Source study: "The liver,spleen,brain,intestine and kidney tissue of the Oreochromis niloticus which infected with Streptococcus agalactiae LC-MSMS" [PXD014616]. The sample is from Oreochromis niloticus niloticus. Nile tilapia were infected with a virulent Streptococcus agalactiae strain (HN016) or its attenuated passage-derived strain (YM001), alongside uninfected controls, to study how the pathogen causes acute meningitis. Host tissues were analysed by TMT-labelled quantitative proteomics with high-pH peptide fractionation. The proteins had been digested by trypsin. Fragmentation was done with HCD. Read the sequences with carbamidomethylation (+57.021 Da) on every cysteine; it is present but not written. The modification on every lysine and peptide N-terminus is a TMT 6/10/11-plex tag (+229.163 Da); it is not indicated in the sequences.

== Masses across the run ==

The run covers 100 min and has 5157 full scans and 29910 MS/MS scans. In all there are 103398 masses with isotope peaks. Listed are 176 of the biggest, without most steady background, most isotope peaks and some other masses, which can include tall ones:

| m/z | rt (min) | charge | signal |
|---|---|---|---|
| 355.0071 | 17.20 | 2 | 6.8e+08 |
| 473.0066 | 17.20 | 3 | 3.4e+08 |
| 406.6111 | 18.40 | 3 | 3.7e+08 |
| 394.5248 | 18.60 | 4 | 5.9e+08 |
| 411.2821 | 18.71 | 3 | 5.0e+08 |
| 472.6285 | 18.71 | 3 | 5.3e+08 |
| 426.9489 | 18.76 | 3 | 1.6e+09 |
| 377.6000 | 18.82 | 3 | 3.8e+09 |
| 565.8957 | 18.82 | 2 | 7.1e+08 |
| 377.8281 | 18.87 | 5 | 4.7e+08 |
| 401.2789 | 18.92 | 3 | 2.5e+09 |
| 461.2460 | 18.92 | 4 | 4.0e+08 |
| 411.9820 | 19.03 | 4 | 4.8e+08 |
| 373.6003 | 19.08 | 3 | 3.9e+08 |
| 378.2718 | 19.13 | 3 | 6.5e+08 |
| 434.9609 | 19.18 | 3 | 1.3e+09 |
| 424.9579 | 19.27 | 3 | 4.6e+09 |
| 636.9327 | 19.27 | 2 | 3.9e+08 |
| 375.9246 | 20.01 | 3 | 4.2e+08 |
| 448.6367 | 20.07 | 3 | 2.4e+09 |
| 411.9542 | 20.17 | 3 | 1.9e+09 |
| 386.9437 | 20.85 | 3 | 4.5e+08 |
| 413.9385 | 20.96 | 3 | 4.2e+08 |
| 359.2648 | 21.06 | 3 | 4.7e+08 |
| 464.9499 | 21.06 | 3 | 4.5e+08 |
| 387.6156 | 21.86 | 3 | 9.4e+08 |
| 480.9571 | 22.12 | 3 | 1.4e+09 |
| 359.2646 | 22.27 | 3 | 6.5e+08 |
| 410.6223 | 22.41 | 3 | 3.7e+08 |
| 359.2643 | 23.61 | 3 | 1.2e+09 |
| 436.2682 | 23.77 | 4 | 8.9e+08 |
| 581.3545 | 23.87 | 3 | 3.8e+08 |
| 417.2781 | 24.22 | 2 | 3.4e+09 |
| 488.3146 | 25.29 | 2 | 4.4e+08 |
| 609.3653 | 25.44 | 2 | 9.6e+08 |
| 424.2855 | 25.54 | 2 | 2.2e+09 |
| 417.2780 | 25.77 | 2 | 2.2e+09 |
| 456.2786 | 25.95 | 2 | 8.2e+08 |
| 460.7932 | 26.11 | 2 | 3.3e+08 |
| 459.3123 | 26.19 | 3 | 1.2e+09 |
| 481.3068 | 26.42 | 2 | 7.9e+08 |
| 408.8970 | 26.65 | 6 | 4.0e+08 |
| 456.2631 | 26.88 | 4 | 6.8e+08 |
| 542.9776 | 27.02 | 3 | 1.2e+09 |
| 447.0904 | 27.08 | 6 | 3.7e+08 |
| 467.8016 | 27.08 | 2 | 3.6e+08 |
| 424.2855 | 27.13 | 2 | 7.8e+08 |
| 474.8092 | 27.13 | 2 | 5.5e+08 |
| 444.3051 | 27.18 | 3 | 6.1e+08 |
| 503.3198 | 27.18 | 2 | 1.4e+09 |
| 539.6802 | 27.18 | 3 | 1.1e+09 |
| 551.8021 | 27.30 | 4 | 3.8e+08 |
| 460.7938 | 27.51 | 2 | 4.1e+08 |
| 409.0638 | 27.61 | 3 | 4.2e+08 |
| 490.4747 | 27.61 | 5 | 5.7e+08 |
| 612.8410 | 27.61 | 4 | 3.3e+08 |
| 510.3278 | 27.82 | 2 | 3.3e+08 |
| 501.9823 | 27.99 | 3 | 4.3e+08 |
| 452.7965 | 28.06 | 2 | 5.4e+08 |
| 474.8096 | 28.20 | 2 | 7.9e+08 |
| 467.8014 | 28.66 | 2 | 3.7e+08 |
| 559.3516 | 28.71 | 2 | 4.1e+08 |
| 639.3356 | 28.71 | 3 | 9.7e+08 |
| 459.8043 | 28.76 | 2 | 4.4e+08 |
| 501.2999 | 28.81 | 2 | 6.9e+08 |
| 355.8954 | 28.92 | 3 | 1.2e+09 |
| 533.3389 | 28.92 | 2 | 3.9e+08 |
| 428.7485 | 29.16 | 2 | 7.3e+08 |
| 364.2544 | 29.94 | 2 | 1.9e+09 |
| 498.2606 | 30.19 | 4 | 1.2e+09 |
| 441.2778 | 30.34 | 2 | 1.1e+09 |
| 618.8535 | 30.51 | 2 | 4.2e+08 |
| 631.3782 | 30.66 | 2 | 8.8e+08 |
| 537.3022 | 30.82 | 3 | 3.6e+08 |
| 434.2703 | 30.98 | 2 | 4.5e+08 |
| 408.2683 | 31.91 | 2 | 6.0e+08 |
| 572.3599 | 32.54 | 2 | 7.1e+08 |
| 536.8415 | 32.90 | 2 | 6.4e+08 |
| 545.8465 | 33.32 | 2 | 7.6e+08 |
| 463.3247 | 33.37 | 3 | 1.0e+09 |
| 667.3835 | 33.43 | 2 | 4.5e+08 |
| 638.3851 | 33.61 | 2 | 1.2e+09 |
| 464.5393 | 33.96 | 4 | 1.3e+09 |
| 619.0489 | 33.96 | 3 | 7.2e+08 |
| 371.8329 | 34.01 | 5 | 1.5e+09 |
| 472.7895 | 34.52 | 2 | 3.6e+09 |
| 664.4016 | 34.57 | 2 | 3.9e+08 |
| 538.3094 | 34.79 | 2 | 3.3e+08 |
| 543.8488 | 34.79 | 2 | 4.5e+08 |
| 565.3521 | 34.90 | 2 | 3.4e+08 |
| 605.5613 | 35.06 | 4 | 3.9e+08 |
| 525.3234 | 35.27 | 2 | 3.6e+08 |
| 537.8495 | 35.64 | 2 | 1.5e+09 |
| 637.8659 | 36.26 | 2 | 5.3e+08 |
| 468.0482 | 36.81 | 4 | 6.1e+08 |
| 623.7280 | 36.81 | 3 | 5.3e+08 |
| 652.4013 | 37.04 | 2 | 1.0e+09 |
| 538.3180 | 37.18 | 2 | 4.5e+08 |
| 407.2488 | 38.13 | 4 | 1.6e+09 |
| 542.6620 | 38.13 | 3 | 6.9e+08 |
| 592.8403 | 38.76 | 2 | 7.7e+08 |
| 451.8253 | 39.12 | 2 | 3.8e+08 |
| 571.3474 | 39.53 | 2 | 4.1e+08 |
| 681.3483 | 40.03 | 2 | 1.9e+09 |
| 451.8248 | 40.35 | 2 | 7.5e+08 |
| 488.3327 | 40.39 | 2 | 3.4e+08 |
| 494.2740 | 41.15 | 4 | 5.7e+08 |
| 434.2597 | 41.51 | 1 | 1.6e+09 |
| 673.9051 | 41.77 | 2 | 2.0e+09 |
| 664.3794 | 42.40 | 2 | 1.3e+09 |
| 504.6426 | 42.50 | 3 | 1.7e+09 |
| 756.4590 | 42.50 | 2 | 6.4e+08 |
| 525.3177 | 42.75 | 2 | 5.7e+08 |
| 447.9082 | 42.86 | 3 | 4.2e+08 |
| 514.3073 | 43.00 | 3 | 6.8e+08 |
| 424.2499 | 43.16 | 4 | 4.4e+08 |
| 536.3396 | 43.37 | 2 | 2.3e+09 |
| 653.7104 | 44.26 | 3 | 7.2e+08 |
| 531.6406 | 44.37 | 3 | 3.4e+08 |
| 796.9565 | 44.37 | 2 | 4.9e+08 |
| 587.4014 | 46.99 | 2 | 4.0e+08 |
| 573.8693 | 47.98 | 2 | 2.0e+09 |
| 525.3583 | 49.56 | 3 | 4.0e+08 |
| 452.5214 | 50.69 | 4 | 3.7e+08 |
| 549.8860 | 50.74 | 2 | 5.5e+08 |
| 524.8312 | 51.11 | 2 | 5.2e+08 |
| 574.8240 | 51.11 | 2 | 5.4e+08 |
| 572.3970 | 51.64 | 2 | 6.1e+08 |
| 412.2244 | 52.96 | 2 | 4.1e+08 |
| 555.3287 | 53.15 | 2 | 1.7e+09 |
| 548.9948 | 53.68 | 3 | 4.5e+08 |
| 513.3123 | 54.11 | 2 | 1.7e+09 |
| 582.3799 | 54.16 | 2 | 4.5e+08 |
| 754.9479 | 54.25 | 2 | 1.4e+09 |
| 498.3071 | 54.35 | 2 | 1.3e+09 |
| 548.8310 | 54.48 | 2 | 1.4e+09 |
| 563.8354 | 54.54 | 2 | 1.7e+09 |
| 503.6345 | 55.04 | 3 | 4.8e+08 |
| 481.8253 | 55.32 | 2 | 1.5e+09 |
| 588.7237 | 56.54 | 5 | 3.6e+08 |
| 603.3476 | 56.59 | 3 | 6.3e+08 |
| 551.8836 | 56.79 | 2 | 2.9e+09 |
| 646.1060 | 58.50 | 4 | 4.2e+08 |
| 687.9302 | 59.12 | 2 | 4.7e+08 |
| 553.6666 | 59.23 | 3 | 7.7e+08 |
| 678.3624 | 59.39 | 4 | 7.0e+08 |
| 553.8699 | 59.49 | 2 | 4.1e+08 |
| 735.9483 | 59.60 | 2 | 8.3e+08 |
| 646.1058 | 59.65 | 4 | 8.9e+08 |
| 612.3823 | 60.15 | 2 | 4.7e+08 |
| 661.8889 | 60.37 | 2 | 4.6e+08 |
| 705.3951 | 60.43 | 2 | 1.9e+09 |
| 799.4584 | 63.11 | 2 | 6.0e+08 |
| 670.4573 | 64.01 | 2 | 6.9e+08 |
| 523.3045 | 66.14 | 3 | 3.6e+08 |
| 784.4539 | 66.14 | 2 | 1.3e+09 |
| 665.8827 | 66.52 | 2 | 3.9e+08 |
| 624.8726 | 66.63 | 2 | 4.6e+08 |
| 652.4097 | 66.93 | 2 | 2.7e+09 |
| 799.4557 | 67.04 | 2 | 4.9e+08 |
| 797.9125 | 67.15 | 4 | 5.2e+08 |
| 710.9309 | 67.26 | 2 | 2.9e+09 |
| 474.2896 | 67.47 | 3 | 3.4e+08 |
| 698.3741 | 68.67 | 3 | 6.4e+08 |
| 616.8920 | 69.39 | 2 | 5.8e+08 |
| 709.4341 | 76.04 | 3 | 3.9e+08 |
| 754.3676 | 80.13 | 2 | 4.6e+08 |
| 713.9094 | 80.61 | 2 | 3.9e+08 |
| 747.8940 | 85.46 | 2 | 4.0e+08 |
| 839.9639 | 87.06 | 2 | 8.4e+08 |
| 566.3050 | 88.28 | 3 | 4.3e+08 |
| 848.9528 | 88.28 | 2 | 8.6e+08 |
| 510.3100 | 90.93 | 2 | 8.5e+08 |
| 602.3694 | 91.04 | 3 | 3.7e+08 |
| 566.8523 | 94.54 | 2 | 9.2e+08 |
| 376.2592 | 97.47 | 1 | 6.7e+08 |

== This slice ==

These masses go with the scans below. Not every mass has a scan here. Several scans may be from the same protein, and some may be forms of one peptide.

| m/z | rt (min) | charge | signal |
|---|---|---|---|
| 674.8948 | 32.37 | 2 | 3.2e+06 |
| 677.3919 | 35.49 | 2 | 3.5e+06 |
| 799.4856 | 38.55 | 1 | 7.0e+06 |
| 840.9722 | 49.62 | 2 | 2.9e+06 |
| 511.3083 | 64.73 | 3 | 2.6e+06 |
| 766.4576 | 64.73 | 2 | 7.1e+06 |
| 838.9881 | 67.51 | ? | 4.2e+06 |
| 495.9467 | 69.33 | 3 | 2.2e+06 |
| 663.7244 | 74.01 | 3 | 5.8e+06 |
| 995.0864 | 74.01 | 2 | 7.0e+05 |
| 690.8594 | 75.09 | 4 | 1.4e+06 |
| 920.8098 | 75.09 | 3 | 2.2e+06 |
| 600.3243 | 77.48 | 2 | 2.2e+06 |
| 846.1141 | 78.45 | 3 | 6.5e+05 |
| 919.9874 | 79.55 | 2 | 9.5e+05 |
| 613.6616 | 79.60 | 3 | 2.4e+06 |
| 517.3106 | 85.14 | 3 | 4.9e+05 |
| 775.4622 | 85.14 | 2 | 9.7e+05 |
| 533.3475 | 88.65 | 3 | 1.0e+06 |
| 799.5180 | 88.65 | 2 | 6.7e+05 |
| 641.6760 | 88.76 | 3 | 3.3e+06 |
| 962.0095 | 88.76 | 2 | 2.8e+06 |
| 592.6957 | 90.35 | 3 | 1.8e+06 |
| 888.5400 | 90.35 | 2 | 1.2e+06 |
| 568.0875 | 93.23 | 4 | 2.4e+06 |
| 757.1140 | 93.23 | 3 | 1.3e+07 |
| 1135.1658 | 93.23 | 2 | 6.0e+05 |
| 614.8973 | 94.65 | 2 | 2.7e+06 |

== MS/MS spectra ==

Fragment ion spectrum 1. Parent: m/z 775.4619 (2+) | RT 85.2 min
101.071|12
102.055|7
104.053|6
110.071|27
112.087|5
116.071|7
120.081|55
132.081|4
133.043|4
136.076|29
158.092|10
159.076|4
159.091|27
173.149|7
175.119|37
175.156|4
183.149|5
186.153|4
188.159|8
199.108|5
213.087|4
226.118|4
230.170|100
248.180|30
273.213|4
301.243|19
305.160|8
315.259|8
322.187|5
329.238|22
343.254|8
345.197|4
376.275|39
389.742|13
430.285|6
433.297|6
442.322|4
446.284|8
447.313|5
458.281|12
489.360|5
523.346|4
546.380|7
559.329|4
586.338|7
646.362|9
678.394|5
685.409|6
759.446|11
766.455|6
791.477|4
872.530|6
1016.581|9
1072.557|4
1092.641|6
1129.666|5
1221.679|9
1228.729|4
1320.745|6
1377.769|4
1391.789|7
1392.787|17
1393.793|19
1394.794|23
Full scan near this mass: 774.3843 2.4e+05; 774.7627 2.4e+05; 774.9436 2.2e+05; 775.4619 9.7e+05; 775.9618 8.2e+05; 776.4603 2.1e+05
Fragment assignments: 175.12 is y1+, 322.19 is y2+, 678.39 is y6+, 791.48 is y7+, 1092.64 is y10+, 1221.68 is y11+, 329.24 is b1+, 458.28 is b2+, 559.33 is b3+, 646.36 is b4+, 759.45 is b5+, 872.53 is b6+, 1016.58 is b8+, 1129.67 is b9+, 1228.73 is b10+, 158.09 is y1-NH3+, 305.16 is y2-NH3+, 301.24 is a1+, 430.29 is a2+, 766.46 is p-H2O++, 102.06 is immonium E, 112.09 is immonium R-NH3, 120.08 is immonium F, 230.17 is cleaved tag
Peptide call: VETSILSGLVFR
Match confidence: very high

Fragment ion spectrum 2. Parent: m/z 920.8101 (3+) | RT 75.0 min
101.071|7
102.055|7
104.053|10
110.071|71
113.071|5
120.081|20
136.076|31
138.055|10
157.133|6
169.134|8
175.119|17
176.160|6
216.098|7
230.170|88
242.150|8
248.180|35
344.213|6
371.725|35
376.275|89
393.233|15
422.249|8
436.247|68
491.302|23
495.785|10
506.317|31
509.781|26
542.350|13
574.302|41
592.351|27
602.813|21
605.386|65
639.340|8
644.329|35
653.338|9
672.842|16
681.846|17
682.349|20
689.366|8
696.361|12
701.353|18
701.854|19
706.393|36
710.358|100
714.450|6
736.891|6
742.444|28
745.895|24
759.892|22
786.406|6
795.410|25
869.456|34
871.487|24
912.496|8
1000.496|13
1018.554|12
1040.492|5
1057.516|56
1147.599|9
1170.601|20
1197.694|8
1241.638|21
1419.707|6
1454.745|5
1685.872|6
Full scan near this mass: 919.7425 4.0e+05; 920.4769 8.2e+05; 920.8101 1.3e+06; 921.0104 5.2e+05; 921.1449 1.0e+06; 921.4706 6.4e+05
Fragment assignments: 376.28 is y1+, 491.30 is y2+, 592.35 is y3+, 706.39 is y4+, 869.46 is y5+, 1000.50 is y6+, 1057.52 is y7+, 1170.60 is y8+, 1241.64 is y9+, 1454.75 is y12+, 393.23 is b1+, 506.32 is b2+, 605.39 is b3+, 742.44 is b4+, 371.73 is b4++, 871.49 is b5+, 436.25 is b5++, 1018.55 is b6+, 509.78 is b6++, 1147.60 is b7+, 574.30 is b7++, 602.81 is b8++, 653.34 is b9++, 681.85 is b10++, 1419.71 is b11+, 710.36 is b11++, 759.89 is b12++, 795.41 is b13++, 689.37 is y4-NH3+, 1040.49 is y7-NH3+, 644.33 is b9-H2O++, 672.84 is b10-H2O++, 701.35 is b11-H2O++, 786.41 is b13-H2O++, 714.45 is a4+, 216.10 is NT internal, 242.15 is ALG internal, 102.06 is immonium E, 104.05 is immonium M, 110.07 is immonium H, 120.08 is immonium F, 136.08 is immonium Y, 230.17 is cleaved tag, 682.35 is b10++ isotope, 701.85 is b11-H2O++ isotope
Peptide call: YLVHEFEGTGGVALGMYNTDK as its M+1 isotope
Match confidence: very high

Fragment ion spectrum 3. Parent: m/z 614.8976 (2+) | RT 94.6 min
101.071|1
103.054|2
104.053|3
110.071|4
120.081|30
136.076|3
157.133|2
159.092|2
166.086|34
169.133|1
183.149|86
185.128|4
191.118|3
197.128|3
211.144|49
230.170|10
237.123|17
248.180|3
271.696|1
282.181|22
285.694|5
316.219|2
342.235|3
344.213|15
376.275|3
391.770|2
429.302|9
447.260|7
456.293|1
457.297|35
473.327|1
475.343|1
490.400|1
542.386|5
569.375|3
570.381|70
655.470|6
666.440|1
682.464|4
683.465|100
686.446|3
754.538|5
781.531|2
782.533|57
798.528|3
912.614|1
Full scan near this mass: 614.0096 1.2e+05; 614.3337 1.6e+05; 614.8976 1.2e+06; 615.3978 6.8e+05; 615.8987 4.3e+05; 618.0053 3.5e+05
Fragment assignments: 166.09 is y1+, 237.12 is y2+, 447.26 is y4+, 344.21 is b1+, 457.30 is b2+, 570.38 is b3+, 683.47 is b4+, 782.53 is b5+, 666.44 is b4-NH3+, 316.22 is a1+, 429.30 is a2+, 542.39 is a3+, 655.47 is a4+, 754.54 is a5+, 157.13 is IA-CO internal, 169.13 is VP-CO internal, 183.15 is PI-CO internal, 185.13 is IA internal, 197.13 is VP internal, 211.14 is PI internal, 282.18 is PIA internal, 120.08 is immonium F, 230.17 is cleaved tag
Peptide call: NLLLVPIAF
Match confidence: very high

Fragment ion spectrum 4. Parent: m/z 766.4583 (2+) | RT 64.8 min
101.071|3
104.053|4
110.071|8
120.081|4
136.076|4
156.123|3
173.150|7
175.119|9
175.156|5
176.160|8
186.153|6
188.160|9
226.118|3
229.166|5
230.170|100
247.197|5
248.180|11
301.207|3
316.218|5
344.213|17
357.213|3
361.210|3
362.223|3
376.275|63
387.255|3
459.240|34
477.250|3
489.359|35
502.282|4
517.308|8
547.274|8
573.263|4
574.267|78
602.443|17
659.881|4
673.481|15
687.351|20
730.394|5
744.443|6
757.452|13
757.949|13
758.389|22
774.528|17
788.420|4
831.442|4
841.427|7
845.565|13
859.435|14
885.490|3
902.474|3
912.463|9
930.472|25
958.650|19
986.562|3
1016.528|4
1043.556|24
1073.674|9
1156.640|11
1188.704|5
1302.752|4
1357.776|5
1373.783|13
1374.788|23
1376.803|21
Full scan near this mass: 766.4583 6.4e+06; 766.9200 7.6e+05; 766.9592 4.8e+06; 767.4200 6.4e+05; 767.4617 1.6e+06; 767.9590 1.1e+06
Fragment assignments: 376.28 is y1+, 489.36 is y2+, 602.44 is y3+, 673.48 is y4+, 774.53 is y5+, 845.57 is y6+, 958.65 is y7+, 1073.67 is y8+, 1188.70 is y9+, 344.21 is b1+, 459.24 is b2+, 574.27 is b3+, 687.35 is b4+, 758.39 is b5+, 859.44 is b6+, 930.47 is b7+, 1043.56 is b8+, 1156.64 is b9+, 841.43 is b6-H2O+, 912.46 is b7-H2O+, 316.22 is a1+, 730.39 is a5+, 831.44 is a6+, 902.47 is a7+, 757.45 is p-H2O++, 757.95 is p-NH3++, 357.21 is LATA internal, 230.17 is cleaved tag
Peptide call: NDDLATAILK
Match confidence: very high
Probable co-eluting peptide: MADLQIDQLTR/2 at m/z 766.92, with 175.12 is y1+, 517.31 is y4+, 547.27 is b3+, 788.42 is b5+, 986.56 is y8+, 1016.53 is b7+

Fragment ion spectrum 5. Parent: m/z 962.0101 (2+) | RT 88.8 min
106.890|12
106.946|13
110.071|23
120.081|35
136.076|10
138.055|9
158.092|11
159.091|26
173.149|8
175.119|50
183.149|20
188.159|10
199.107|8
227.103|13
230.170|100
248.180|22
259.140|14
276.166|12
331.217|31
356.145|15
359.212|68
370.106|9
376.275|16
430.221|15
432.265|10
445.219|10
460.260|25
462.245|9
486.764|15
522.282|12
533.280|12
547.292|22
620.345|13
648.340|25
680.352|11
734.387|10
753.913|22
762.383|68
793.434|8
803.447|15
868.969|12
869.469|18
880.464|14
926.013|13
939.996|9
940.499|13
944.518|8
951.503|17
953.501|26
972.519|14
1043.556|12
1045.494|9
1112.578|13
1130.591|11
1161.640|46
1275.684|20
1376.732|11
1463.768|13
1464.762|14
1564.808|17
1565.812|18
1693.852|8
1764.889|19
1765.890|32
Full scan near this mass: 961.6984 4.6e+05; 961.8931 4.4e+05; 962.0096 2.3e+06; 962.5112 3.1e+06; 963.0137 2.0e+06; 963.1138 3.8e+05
Fragment assignments: 175.12 is y1+, 276.17 is y2+, 462.25 is y3+, 533.28 is y4+, 680.35 is y5+, 793.43 is y6+, 880.46 is y7+, 951.50 is y8+, 1161.64 is y10+, 1275.68 is y11+, 1376.73 is y12+, 1463.77 is y13+, 1564.81 is y14+, 359.21 is b1+, 460.26 is b2+, 547.29 is b3+, 648.34 is b4+, 762.38 is b5+, 972.52 is b7+, 1043.56 is b8+, 1130.59 is b9+, 158.09 is y1-NH3+, 259.14 is y2-NH3+, 445.22 is y3-NH3+, 1112.58 is b9-H2O+, 331.22 is a1+, 432.27 is a2+, 620.35 is a4+, 734.39 is a5+, 944.52 is a7+, 953.50 is p-NH3++, 120.08 is immonium F, 159.09 is immonium W, 230.17 is cleaved tag, 1464.76 is y13+ isotope, 1565.81 is y14+ isotope
Peptide call: ETSTNPIASIFAWTR
Match confidence: very high

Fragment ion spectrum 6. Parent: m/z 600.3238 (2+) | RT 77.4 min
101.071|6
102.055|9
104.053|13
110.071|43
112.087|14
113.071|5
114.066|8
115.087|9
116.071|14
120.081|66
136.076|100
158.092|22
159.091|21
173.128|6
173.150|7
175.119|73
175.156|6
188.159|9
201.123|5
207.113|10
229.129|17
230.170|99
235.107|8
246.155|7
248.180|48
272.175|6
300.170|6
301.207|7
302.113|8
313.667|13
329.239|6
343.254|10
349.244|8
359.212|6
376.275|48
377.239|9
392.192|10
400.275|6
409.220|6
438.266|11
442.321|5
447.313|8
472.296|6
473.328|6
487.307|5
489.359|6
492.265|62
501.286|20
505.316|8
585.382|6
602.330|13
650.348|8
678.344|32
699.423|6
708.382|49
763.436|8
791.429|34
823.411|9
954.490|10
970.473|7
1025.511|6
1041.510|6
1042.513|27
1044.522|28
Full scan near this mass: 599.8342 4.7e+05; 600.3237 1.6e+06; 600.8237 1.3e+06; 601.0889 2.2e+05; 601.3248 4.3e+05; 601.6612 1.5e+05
Fragment assignments: 175.12 is y1+, 246.16 is y2+, 409.22 is y3+, 708.38 is y5+, 823.41 is y6+, 377.24 is b1+, 492.27 is b2+, 678.34 is b3+, 791.43 is b4+, 954.49 is b5+, 158.09 is y1-NH3+, 229.13 is y2-NH3+, 392.19 is y3-NH3+, 349.24 is a1+, 650.35 is a3+, 763.44 is a4+, 207.11 is YA-CO internal, 235.11 is YA internal, 272.18 is WL-CO internal, 300.17 is WL internal, 302.11 is DW internal, 112.09 is immonium R-NH3, 120.08 is immonium F, 136.08 is immonium Y, 159.09 is immonium W, 230.17 is cleaved tag
Peptide call: FDWLYAR
Match confidence: very high

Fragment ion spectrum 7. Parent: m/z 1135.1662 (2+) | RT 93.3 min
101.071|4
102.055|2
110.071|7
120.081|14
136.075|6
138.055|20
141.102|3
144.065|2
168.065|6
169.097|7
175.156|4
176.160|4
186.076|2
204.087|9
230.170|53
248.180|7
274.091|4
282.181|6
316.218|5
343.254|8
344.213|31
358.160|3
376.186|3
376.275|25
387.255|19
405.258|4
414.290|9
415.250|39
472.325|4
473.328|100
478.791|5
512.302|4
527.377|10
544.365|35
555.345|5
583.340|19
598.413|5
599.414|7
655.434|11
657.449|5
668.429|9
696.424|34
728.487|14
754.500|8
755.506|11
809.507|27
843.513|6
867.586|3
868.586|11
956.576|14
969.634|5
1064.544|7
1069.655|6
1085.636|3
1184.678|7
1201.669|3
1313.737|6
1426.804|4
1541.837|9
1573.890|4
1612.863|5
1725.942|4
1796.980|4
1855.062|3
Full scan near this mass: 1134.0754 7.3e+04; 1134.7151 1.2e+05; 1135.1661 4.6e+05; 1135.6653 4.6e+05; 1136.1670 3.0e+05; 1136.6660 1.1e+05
Fragment assignments: 376.28 is y1+, 473.33 is y2+, 544.37 is y3+, 657.45 is y4+, 728.49 is y5+, 843.51 is y6+, 1085.64 is y8+, 1573.89 is y12+, 1855.06 is y15+, 344.21 is b1+, 415.25 is b2+, 512.30 is b3+, 583.34 is b4+, 696.42 is b5+, 809.51 is b6+, 956.58 is b7+, 1069.66 is b8+, 1184.68 is b9+, 1313.74 is b10+, 1426.80 is b11+, 1541.84 is b12+, 1612.86 is b13+, 1796.98 is b15+, 316.22 is a1+, 387.26 is a2+, 555.35 is a4+, 668.43 is a5+, 141.10 is AP-CO internal, 169.10 is AP internal, 282.18 is PAI internal, 358.16 is IDE internal, 376.19 is FID internal, 102.06 is immonium E, 120.08 is immonium F, 230.17 is cleaved tag
Peptide call: NAPAIIFIDELDAIAPK
Match confidence: very high

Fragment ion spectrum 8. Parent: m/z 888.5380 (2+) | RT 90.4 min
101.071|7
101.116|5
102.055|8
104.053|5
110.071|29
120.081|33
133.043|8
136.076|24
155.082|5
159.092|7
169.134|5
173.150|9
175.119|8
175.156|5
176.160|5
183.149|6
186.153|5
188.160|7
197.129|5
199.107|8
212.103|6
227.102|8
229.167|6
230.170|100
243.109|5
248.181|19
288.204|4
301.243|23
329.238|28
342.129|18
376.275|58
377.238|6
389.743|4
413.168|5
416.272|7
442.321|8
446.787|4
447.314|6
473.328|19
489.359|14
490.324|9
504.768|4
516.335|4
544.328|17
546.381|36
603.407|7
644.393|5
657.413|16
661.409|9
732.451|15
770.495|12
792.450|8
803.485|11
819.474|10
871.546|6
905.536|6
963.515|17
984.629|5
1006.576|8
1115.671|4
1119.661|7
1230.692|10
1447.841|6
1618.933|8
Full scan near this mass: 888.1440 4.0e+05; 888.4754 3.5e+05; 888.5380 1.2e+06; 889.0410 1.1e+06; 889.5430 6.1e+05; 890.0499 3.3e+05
Fragment assignments: 376.28 is y1+, 489.36 is y2+, 546.38 is y3+, 661.41 is y4+, 792.45 is y5+, 905.54 is y6+, 1006.58 is y7+, 1119.66 is y8+, 1447.84 is y11+, 329.24 is b1+, 416.27 is b2+, 544.33 is b3+, 657.41 is b4+, 770.50 is b5+, 871.55 is b6+, 984.63 is b7+, 1115.67 is b8+, 1230.69 is b9+, 301.24 is a1+, 516.34 is a3+, 101.07 is immonium Q, 104.05 is immonium M, 230.17 is cleaved tag
Peptide call: VSQLLTLMDGLK
Match confidence: very high

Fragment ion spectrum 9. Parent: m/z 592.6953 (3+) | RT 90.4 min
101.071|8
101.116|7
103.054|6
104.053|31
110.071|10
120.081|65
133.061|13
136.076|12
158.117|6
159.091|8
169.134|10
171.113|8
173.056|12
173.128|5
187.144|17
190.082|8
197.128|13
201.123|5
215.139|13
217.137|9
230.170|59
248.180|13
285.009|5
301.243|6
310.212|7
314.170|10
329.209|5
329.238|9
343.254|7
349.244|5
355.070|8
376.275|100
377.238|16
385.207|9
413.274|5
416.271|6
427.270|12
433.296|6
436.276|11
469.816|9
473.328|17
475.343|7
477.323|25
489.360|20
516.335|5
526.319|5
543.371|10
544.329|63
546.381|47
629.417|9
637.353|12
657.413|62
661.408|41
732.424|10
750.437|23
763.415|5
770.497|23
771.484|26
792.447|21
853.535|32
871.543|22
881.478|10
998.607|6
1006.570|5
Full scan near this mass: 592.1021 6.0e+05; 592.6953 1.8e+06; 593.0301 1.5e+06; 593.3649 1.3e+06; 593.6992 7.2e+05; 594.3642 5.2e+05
Same neutral mass as scan 8, in a different charge state and at about the same time. Recurring here: scan 8's b5+, b6+, y1+, y2+, y3+, y4+, y5+ and y7+.
Fragment assignments: 376.28 is y1+, 489.36 is y2+, 546.38 is y3+, 661.41 is y4+, 792.45 is y5+, 1006.57 is y7+, 329.24 is b1+, 416.27 is b2+, 544.33 is b3+, 657.41 is b4+, 770.50 is b5+, 871.54 is b6+, 526.32 is b3-H2O+, 853.54 is b6-H2O+, 301.24 is a1+, 516.34 is a3+, 629.42 is a4+, 171.11 is GL internal, 173.06 is DG internal, 187.14 is LT-CO internal, 197.13 is LT-H2O internal, 215.14 is LT internal, 101.07 is immonium Q, 104.05 is immonium M, 230.17 is cleaved tag
Peptide call: VSQLLTLMDGLK
Match confidence: very high

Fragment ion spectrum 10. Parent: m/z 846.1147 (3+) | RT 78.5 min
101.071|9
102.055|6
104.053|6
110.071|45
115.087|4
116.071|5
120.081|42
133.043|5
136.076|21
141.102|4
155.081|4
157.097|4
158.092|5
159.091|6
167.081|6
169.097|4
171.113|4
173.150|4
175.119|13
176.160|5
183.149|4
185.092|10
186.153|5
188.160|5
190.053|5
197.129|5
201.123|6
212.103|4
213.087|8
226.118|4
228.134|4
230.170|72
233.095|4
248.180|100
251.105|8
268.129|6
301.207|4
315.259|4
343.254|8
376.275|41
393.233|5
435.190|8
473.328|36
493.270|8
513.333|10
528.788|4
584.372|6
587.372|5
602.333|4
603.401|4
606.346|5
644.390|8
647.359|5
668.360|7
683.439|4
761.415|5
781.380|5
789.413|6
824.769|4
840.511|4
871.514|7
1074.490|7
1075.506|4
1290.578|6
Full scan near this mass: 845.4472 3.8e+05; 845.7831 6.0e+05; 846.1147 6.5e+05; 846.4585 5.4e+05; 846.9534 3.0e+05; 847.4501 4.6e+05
Fragment assignments: none made
Peptide call: unknown

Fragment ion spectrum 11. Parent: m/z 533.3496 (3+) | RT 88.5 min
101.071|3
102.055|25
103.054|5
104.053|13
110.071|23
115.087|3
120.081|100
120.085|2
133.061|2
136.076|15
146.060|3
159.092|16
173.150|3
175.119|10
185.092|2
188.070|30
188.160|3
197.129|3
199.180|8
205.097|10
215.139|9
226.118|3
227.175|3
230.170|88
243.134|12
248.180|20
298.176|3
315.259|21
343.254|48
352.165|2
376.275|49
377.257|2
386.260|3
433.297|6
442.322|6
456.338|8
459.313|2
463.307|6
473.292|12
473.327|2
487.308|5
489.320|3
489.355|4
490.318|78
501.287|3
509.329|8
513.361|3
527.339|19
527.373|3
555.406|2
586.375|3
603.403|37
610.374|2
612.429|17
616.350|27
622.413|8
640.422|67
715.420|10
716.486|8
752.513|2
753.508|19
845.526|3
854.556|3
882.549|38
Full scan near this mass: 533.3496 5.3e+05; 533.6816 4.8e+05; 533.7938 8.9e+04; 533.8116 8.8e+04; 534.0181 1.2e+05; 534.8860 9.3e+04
Fragment assignments: 376.28 is y1+, 490.32 is y2+, 603.40 is y3+, 716.49 is y4+, 845.53 is y5+, 343.25 is b1+, 527.34 is b3+, 640.42 is b4+, 753.51 is b5+, 882.55 is b6+, 473.29 is y2-NH3+, 586.38 is y3-NH3+, 509.33 is b3-H2O+, 622.41 is b4-H2O+, 315.26 is a1+, 612.43 is a4+, 854.56 is a6+, 185.09 is PS internal, 199.18 is II-CO internal, 215.14 is IE-CO internal, 227.18 is II internal, 243.13 is IE internal, 298.18 is PSI internal, 102.06 is immonium E, 230.17 is cleaved tag
Peptide call: IPSIIEILNK
Match confidence: very high

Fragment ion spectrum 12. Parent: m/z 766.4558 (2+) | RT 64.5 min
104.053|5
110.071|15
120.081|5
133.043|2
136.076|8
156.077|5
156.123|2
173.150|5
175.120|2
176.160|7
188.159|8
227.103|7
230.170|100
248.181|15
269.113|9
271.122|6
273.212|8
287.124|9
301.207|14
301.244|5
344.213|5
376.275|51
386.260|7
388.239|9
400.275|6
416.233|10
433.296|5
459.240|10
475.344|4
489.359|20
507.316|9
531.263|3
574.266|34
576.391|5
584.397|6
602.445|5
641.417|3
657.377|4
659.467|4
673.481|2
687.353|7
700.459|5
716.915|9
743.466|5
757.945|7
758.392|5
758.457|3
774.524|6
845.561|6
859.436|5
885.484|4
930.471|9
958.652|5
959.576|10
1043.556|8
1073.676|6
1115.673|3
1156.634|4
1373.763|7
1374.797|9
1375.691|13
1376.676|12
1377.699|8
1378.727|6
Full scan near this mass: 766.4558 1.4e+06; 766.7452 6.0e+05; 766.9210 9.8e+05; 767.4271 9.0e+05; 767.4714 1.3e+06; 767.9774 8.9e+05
Same precursor as scan 4 and at about the same time. The peaks in common include scan 4's y1+, y2+, y3+, y4+, y5+, y6+, y7+ and y8+.
Fragment assignments: 376.28 is y1+, 489.36 is y2+, 602.45 is y3+, 673.48 is y4+, 774.52 is y5+, 845.56 is y6+, 958.65 is y7+, 1073.68 is y8+, 344.21 is b1+, 459.24 is b2+, 574.27 is b3+, 687.35 is b4+, 758.39 is b5+, 859.44 is b6+, 930.47 is b7+, 1043.56 is b8+, 1156.63 is b9+, 757.95 is p-NH3++, 230.17 is cleaved tag
Peptide call: NDDLATAILK
Match confidence: very high

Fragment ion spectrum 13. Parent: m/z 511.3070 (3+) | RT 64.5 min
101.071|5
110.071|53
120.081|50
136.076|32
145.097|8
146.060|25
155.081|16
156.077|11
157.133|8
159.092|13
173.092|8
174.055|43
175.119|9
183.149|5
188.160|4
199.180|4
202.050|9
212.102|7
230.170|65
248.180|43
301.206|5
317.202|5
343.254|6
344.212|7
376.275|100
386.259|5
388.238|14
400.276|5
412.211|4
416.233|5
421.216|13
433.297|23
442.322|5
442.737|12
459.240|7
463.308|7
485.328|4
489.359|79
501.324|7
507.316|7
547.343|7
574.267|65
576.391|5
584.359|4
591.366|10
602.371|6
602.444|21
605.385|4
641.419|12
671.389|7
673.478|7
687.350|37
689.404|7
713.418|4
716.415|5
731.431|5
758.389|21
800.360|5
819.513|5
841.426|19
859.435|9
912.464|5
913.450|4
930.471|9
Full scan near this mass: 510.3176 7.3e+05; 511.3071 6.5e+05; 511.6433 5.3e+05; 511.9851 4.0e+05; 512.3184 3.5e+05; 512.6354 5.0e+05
Same neutral mass as scan 12, at another charge and at about the same time. Shared peaks include scan 12's b4+, b5+, b6+, b7+, y1+, y2+, y3+ and y4+.
Fragment assignments: 376.28 is y1+, 489.36 is y2+, 602.44 is y3+, 673.48 is y4+, 344.21 is b1+, 459.24 is b2+, 574.27 is b3+, 687.35 is b4+, 758.39 is b5+, 859.44 is b6+, 930.47 is b7+, 841.43 is b6-H2O+, 912.46 is b7-H2O+, 913.45 is b7-NH3+, 230.17 is cleaved tag
Peptide call: NDDLATAILK
Match confidence: very high

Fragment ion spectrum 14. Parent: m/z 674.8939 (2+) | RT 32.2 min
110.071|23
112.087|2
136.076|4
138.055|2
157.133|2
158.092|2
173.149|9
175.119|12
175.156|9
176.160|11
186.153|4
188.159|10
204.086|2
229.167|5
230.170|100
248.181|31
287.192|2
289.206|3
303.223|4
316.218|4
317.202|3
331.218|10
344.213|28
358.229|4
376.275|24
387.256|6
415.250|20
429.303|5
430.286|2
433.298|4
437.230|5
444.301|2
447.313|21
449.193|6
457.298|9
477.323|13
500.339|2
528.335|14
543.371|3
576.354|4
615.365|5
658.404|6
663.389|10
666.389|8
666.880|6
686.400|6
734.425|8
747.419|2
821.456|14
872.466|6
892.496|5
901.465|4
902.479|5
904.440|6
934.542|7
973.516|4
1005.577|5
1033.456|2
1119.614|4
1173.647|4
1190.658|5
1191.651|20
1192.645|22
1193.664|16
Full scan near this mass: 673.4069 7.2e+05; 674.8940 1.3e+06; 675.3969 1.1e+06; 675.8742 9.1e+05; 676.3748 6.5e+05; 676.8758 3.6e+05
Fragment assignments: 376.28 is y1+, 447.31 is y2+, 576.35 is y3+, 663.39 is y4+, 734.43 is y5+, 821.46 is y6+, 934.54 is y7+, 1005.58 is y8+, 344.21 is b1+, 415.25 is b2+, 528.34 is b3+, 615.37 is b4+, 686.40 is b5+, 902.48 is b7+, 973.52 is b8+, 429.30 is y2-H2O+, 430.29 is y2-NH3+, 316.22 is a1+, 387.26 is a2+, 500.34 is a3+, 658.40 is a5+, 230.17 is cleaved tag
Peptide call: NALSASEAK
Match confidence: very high

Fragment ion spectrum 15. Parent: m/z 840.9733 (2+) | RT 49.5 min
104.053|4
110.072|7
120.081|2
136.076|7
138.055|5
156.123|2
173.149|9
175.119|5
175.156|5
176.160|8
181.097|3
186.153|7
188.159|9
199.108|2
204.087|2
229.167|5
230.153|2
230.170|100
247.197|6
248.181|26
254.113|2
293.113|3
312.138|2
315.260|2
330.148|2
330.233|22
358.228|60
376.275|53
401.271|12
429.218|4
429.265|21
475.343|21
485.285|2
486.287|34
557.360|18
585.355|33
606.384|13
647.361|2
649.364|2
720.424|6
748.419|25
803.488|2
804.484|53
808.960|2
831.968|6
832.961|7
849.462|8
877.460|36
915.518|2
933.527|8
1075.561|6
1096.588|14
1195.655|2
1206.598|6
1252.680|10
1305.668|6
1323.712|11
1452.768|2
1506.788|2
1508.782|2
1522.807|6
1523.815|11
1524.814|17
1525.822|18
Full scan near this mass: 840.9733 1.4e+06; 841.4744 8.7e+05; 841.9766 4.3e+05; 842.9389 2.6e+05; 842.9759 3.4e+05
Fragment assignments: 376.28 is y1+, 475.34 is y2+, 606.38 is y3+, 804.48 is y5+, 933.53 is y6+, 1096.59 is y7+, 1195.66 is y8+, 1252.68 is y9+, 1323.71 is y10+, 358.23 is b1+, 429.27 is b2+, 486.29 is b3+, 585.36 is b4+, 748.42 is b5+, 877.46 is b6+, 1075.56 is b8+, 1206.60 is b9+, 1305.67 is b10+, 915.52 is y6-H2O+, 330.23 is a1+, 401.27 is a2+, 557.36 is a4+, 720.42 is a5+, 849.46 is a6+, 831.97 is p-H2O++, 181.10 is PT-H2O internal, 199.11 is PT internal, 293.11 is YE internal, 312.14 is PTM-H2O internal, 330.15 is PTM internal, 429.22 is PTMV internal, 104.05 is immonium M, 136.08 is immonium Y, 230.17 is cleaved tag
Peptide call: QAGVYEPTMVK
Match confidence: very high

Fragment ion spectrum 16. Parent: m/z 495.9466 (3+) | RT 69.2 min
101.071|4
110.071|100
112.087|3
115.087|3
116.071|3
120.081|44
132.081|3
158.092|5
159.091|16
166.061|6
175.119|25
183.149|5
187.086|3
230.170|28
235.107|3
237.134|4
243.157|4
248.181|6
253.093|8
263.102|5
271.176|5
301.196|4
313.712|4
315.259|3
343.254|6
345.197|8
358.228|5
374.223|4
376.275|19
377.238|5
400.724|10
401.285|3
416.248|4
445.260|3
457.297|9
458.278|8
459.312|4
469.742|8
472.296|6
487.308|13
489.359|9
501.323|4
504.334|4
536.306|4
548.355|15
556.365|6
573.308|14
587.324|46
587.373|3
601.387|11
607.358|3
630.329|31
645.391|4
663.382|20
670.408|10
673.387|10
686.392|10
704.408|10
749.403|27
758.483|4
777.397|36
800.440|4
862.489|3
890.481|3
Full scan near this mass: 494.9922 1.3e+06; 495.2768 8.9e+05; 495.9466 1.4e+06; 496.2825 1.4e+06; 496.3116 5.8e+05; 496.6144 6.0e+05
Fragment assignments: 175.12 is y1+, 401.29 is y3+, 548.36 is y4+, 663.38 is y5+, 800.44 is y6+, 400.72 is y6++, 343.25 is b1+, 472.30 is b2+, 587.32 is b3+, 686.39 is b4+, 469.74 is b6++, 158.09 is y1-NH3+, 271.18 is y2-NH3+, 315.26 is a1+, 235.11 is DF-CO internal, 237.13 is VH internal, 253.09 is HD internal, 263.10 is DF internal, 110.07 is immonium H, 112.09 is immonium R-NH3, 120.08 is immonium F, 230.17 is cleaved tag
Peptide call: LEDVHDFLLR
Match confidence: very high

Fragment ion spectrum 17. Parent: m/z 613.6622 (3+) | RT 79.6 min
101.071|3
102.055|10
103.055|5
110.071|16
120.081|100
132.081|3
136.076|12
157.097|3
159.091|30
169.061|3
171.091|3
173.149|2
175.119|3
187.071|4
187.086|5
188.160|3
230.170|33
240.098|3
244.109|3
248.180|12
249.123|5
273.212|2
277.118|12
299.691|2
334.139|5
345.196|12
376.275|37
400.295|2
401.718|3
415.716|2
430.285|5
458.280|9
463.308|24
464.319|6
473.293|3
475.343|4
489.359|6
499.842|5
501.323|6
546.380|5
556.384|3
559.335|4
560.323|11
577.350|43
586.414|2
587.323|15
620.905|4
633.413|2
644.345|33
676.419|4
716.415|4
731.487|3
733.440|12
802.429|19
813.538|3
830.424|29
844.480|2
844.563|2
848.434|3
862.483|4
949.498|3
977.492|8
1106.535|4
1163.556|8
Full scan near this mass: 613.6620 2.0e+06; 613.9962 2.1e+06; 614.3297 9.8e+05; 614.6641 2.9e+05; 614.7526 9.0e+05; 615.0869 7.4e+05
Fragment assignments: 376.28 is y1+, 463.31 is y2+, 577.35 is y3+, 676.42 is y4+, 733.44 is y5+, 862.48 is y6+, 345.20 is b1+, 458.28 is b2+, 587.32 is b3+, 644.35 is b4+, 830.42 is b5+, 977.49 is b6+, 1106.54 is b7+, 1163.56 is b8+, 560.32 is y3-NH3+, 716.42 is y5-NH3+, 430.29 is a2+, 802.43 is a5+, 949.50 is a6+, 157.10 is GV internal, 169.06 is EG-H2O internal, 187.07 is EG internal, 244.11 is GW internal, 249.12 is FE-CO internal, 277.12 is FE internal, 334.14 is FEG internal, 102.06 is immonium E, 120.08 is immonium F, 159.09 is immonium W, 230.17 is cleaved tag
Peptide call: DIEGWFEGVNSK
Match confidence: very high

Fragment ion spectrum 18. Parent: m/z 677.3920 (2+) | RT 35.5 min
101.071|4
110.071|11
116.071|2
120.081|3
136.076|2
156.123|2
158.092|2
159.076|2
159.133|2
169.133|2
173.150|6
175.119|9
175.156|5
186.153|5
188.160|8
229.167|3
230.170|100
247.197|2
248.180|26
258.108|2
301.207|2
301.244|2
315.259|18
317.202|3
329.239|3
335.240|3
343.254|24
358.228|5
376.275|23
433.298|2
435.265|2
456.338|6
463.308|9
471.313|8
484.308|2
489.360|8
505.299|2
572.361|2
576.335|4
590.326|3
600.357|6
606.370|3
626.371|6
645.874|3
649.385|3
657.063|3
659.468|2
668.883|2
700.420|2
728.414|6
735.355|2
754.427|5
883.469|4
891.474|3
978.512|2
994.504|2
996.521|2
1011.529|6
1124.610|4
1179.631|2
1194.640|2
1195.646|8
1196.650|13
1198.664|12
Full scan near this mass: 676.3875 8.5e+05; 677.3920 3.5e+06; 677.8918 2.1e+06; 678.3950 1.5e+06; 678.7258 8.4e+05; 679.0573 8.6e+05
Fragment assignments: 376.28 is y1+, 463.31 is y2+, 626.37 is y3+, 754.43 is y4+, 883.47 is y5+, 1011.53 is y6+, 343.25 is b1+, 471.31 is b2+, 600.36 is b3+, 728.41 is b4+, 891.47 is b5+, 978.51 is b6+, 994.50 is y6-NH3+, 315.26 is a1+, 572.36 is a3+, 700.42 is a4+, 668.88 is p-NH3++, 101.07 is immonium Q, 136.08 is immonium Y, 230.17 is cleaved tag
Peptide call: IQEQYSK
Match confidence: very high

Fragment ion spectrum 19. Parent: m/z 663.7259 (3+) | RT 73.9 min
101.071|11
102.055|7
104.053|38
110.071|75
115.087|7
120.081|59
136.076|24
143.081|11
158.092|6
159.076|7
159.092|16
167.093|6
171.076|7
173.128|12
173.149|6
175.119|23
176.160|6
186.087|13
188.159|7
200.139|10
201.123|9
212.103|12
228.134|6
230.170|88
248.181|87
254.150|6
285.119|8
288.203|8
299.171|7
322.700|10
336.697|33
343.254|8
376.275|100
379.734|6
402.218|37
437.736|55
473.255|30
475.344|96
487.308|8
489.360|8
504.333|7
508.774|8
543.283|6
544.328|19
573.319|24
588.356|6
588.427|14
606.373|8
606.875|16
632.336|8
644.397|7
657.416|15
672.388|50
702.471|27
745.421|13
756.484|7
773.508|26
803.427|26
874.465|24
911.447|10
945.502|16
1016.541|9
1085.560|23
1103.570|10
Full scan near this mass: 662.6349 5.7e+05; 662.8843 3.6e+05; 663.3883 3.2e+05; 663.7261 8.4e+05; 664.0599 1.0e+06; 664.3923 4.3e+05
Fragment assignments: 376.28 is y1+, 475.34 is y2+, 588.43 is y3+, 702.47 is y4+, 773.51 is y5+, 573.32 is b3+, 672.39 is b4+, 803.43 is b5+, 874.47 is b6+, 945.50 is b7+, 1016.54 is b8+, 1103.57 is b9+, 756.48 is y5-NH3+, 1085.56 is b9-H2O+, 644.40 is a4+, 299.17 is IAN internal, 101.07 is immonium Q, 104.05 is immonium M, 230.17 is cleaved tag
Peptide call: TQNVMAAASIANIVK
Match confidence: very high

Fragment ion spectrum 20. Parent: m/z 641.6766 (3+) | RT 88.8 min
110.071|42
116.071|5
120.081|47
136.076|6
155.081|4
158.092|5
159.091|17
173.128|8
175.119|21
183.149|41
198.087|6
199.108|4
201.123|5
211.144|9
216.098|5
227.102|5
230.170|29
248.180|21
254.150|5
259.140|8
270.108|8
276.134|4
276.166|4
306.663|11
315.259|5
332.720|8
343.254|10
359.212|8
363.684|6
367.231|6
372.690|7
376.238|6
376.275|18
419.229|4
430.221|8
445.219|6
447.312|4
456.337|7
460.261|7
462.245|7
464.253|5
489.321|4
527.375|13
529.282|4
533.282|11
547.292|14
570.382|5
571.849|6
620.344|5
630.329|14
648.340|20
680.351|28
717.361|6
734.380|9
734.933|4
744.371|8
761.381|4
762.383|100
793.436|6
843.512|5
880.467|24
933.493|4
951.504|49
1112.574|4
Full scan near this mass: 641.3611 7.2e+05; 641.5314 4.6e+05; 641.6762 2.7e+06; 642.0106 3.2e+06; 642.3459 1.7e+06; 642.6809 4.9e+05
Same neutral mass as scan 5, at another charge and at about the same time. Shared peaks include that scan's y1+, y2+, y3+, y4+, y5+, y6+, y7+ and y8+.
Fragment assignments: 175.12 is y1+, 276.17 is y2+, 462.25 is y3+, 533.28 is y4+, 680.35 is y5+, 793.44 is y6+, 880.47 is y7+, 951.50 is y8+, 359.21 is b1+, 460.26 is b2+, 547.29 is b3+, 648.34 is b4+, 762.38 is b5+, 158.09 is y1-NH3+, 259.14 is y2-NH3+, 445.22 is y3-NH3+, 933.49 is y8-H2O+, 529.28 is b3-H2O+, 630.33 is b4-H2O+, 744.37 is b5-H2O+, 1112.57 is b9-H2O+, 620.34 is a4+, 173.13 is SI-CO internal, 183.15 is PI-CO internal, 198.09 is TN-H2O internal, 201.12 is SI internal, 211.14 is PI internal, 216.10 is TN internal, 419.23 is ASIF internal, 120.08 is immonium F, 159.09 is immonium W, 230.17 is cleaved tag
Peptide call: ETSTNPIASIFAWTR
Match confidence: very high

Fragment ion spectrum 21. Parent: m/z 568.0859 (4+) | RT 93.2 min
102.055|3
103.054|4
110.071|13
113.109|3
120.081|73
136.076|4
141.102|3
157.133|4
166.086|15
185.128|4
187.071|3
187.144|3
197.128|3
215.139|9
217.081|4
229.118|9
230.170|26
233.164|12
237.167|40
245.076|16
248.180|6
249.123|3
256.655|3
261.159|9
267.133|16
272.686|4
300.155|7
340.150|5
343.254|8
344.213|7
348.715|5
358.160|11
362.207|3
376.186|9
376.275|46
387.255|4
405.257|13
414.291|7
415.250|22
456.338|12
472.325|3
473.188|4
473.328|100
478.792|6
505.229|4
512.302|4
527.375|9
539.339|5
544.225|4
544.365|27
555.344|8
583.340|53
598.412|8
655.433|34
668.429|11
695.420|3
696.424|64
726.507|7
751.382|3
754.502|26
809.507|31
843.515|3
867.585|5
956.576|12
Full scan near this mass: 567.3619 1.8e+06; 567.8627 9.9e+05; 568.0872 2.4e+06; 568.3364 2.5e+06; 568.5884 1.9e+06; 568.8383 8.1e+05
The same neutral mass as scan 7, in a different charge state and at about the same time. Recurring here: that scan's b4+, b5+, b6+, b7+, y1+, y2+, y3+ and y6+.
Fragment assignments: 376.28 is y1+, 473.33 is y2+, 237.17 is y2++, 544.37 is y3+, 272.69 is y3++, 843.52 is y6+, 344.21 is b1+, 415.25 is b2+, 512.30 is b3+, 583.34 is b4+, 696.42 is b5+, 809.51 is b6+, 956.58 is b7+, 387.26 is a2+, 555.34 is a4+, 668.43 is a5+, 157.13 is AI-CO internal, 185.13 is AI internal, 187.07 is DA internal, 217.08 is DE-CO internal, 229.12 is ID internal, 233.16 is IF-CO internal, 245.08 is DE internal, 261.16 is IF internal, 300.16 is LDA internal, 340.15 is IDE-H2O internal, 358.16 is IDE internal, 376.19 is FID internal, 473.19 is DELD internal, 505.23 is FIDE internal, 102.06 is immonium E, 120.08 is immonium F, 230.17 is cleaved tag
Peptide call: NAPAIIFIDELDAIAPK
Match confidence: very high

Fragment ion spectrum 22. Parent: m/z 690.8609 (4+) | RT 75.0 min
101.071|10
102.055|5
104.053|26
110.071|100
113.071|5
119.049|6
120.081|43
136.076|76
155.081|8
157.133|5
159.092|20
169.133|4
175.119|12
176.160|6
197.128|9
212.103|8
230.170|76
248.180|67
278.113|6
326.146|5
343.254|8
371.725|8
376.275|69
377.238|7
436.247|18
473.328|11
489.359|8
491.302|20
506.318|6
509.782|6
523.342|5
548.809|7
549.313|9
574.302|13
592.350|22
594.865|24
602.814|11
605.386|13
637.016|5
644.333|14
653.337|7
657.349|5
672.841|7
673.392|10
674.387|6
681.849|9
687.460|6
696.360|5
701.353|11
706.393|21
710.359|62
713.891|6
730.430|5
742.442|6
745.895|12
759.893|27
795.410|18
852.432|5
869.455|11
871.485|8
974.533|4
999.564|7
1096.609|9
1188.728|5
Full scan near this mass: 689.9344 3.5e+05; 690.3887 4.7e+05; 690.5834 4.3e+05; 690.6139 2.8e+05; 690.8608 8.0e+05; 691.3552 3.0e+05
Fragment assignments: 376.28 is y1+, 491.30 is y2+, 592.35 is y3+, 706.39 is y4+, 869.46 is y5+, 506.32 is b2+, 605.39 is b3+, 742.44 is b4+, 371.73 is b4++, 871.49 is b5+, 436.25 is b5++, 509.78 is b6++, 574.30 is b7++, 602.81 is b8++, 653.34 is b9++, 681.85 is b10++, 710.36 is b11++, 759.89 is b12++, 795.41 is b13++, 852.43 is y5-NH3+, 644.33 is b9-H2O++, 672.84 is b10-H2O++, 701.35 is b11-H2O++, 278.11 is YN internal, 102.06 is immonium E, 104.05 is immonium M, 110.07 is immonium H, 120.08 is immonium F, 136.08 is immonium Y, 230.17 is cleaved tag
Peptide call: YLVHEFEGTGGVALGMYNTDK as its M+1 isotope
Match confidence: very high

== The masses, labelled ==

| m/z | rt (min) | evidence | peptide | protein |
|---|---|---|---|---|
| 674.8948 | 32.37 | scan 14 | NALSASEAK | GIT2 |
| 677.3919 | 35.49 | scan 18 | IQEQYSK | FECH |
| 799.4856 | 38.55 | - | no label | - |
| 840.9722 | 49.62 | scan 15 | QAGVYEPTMVK | TCP1 |
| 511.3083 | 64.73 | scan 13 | NDDLATAILK | VCP |
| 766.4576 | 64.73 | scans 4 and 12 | NDDLATAILK | VCP |
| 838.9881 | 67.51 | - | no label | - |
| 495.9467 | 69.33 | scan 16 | LEDVHDFLLR | FECH |
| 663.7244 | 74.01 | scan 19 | TQNVMAAASIANIVK | TCP1 |
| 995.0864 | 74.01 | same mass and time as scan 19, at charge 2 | TQNVMAAASIANIVK | TCP1 |
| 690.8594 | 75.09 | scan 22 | YLVHEFEGTGGVALGMYNTDK as its M+1 isotope | IDH1 |
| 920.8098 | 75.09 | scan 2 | YLVHEFEGTGGVALGMYNTDK as its M+1 isotope | IDH1 |
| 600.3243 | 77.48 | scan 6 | FDWLYAR | SNX18 |
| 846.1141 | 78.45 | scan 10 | no label | - |
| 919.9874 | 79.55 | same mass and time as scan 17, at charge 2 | DIEGWFEGVNSK | SNX18 |
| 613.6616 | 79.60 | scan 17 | DIEGWFEGVNSK | SNX18 |
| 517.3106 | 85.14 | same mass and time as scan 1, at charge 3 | VETSILSGLVFR | si:dkey-250d21.1 |
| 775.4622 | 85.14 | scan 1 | VETSILSGLVFR | si:dkey-250d21.1 |
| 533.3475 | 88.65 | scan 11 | IPSIIEILNK | si:dkey-250d21.1 |
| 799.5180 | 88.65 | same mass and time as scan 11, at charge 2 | IPSIIEILNK | si:dkey-250d21.1 |
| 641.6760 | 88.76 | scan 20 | ETSTNPIASIFAWTR | IDH1 |
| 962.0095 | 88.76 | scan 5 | ETSTNPIASIFAWTR | IDH1 |
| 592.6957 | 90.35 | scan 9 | VSQLLTLMDGLK | VCP |
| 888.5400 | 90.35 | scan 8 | VSQLLTLMDGLK | VCP |
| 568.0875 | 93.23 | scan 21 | NAPAIIFIDELDAIAPK | VCP |
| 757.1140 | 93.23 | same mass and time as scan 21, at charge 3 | NAPAIIFIDELDAIAPK | VCP |
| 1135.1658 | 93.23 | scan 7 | NAPAIIFIDELDAIAPK | VCP |
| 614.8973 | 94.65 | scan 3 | NLLLVPIAF | FECH |

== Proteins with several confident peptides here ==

- Scans 1 and 11: 2 peptides of Uncharacterized LOC100710899 (si:dkey-250d21.1, A0A669CX50). These scans cover residues 1706-1715 and 2357-2368 of its 2461 residues.
- Scans 2, 5, 20 and 22: 2 peptides of Isocitrate dehydrogenase [NADP] (IDH1, A0A669B5M7). These scans cover residues 181-201 and 338-352 of its 429 residues.
- Scans 3, 16 and 18: 3 peptides of Ferrochelatase (FECH, A0A669CMI0). These scans cover residues 61-70, 98-104 and 308-316 of its 403 residues.
- Scans 4, 7, 8, 9, 12, 13 and 21: 3 peptides of Transitional endoplasmic reticulum ATPase (VCP, A0A669CNW5). These scans cover residues 19-28, 306-322 and 335-346 of its 816 residues.
- Scans 6 and 17: 2 peptides of Sorting nexin (SNX18, A0A669C273). These scans cover residues 35-46 and 284-290 of its 590 residues.
- Scans 15 and 19: 2 peptides of T-complex protein 1 subunit alpha (TCP1, I3K6A8). These scans cover residues 22-36 and 503-513 of its 558 residues.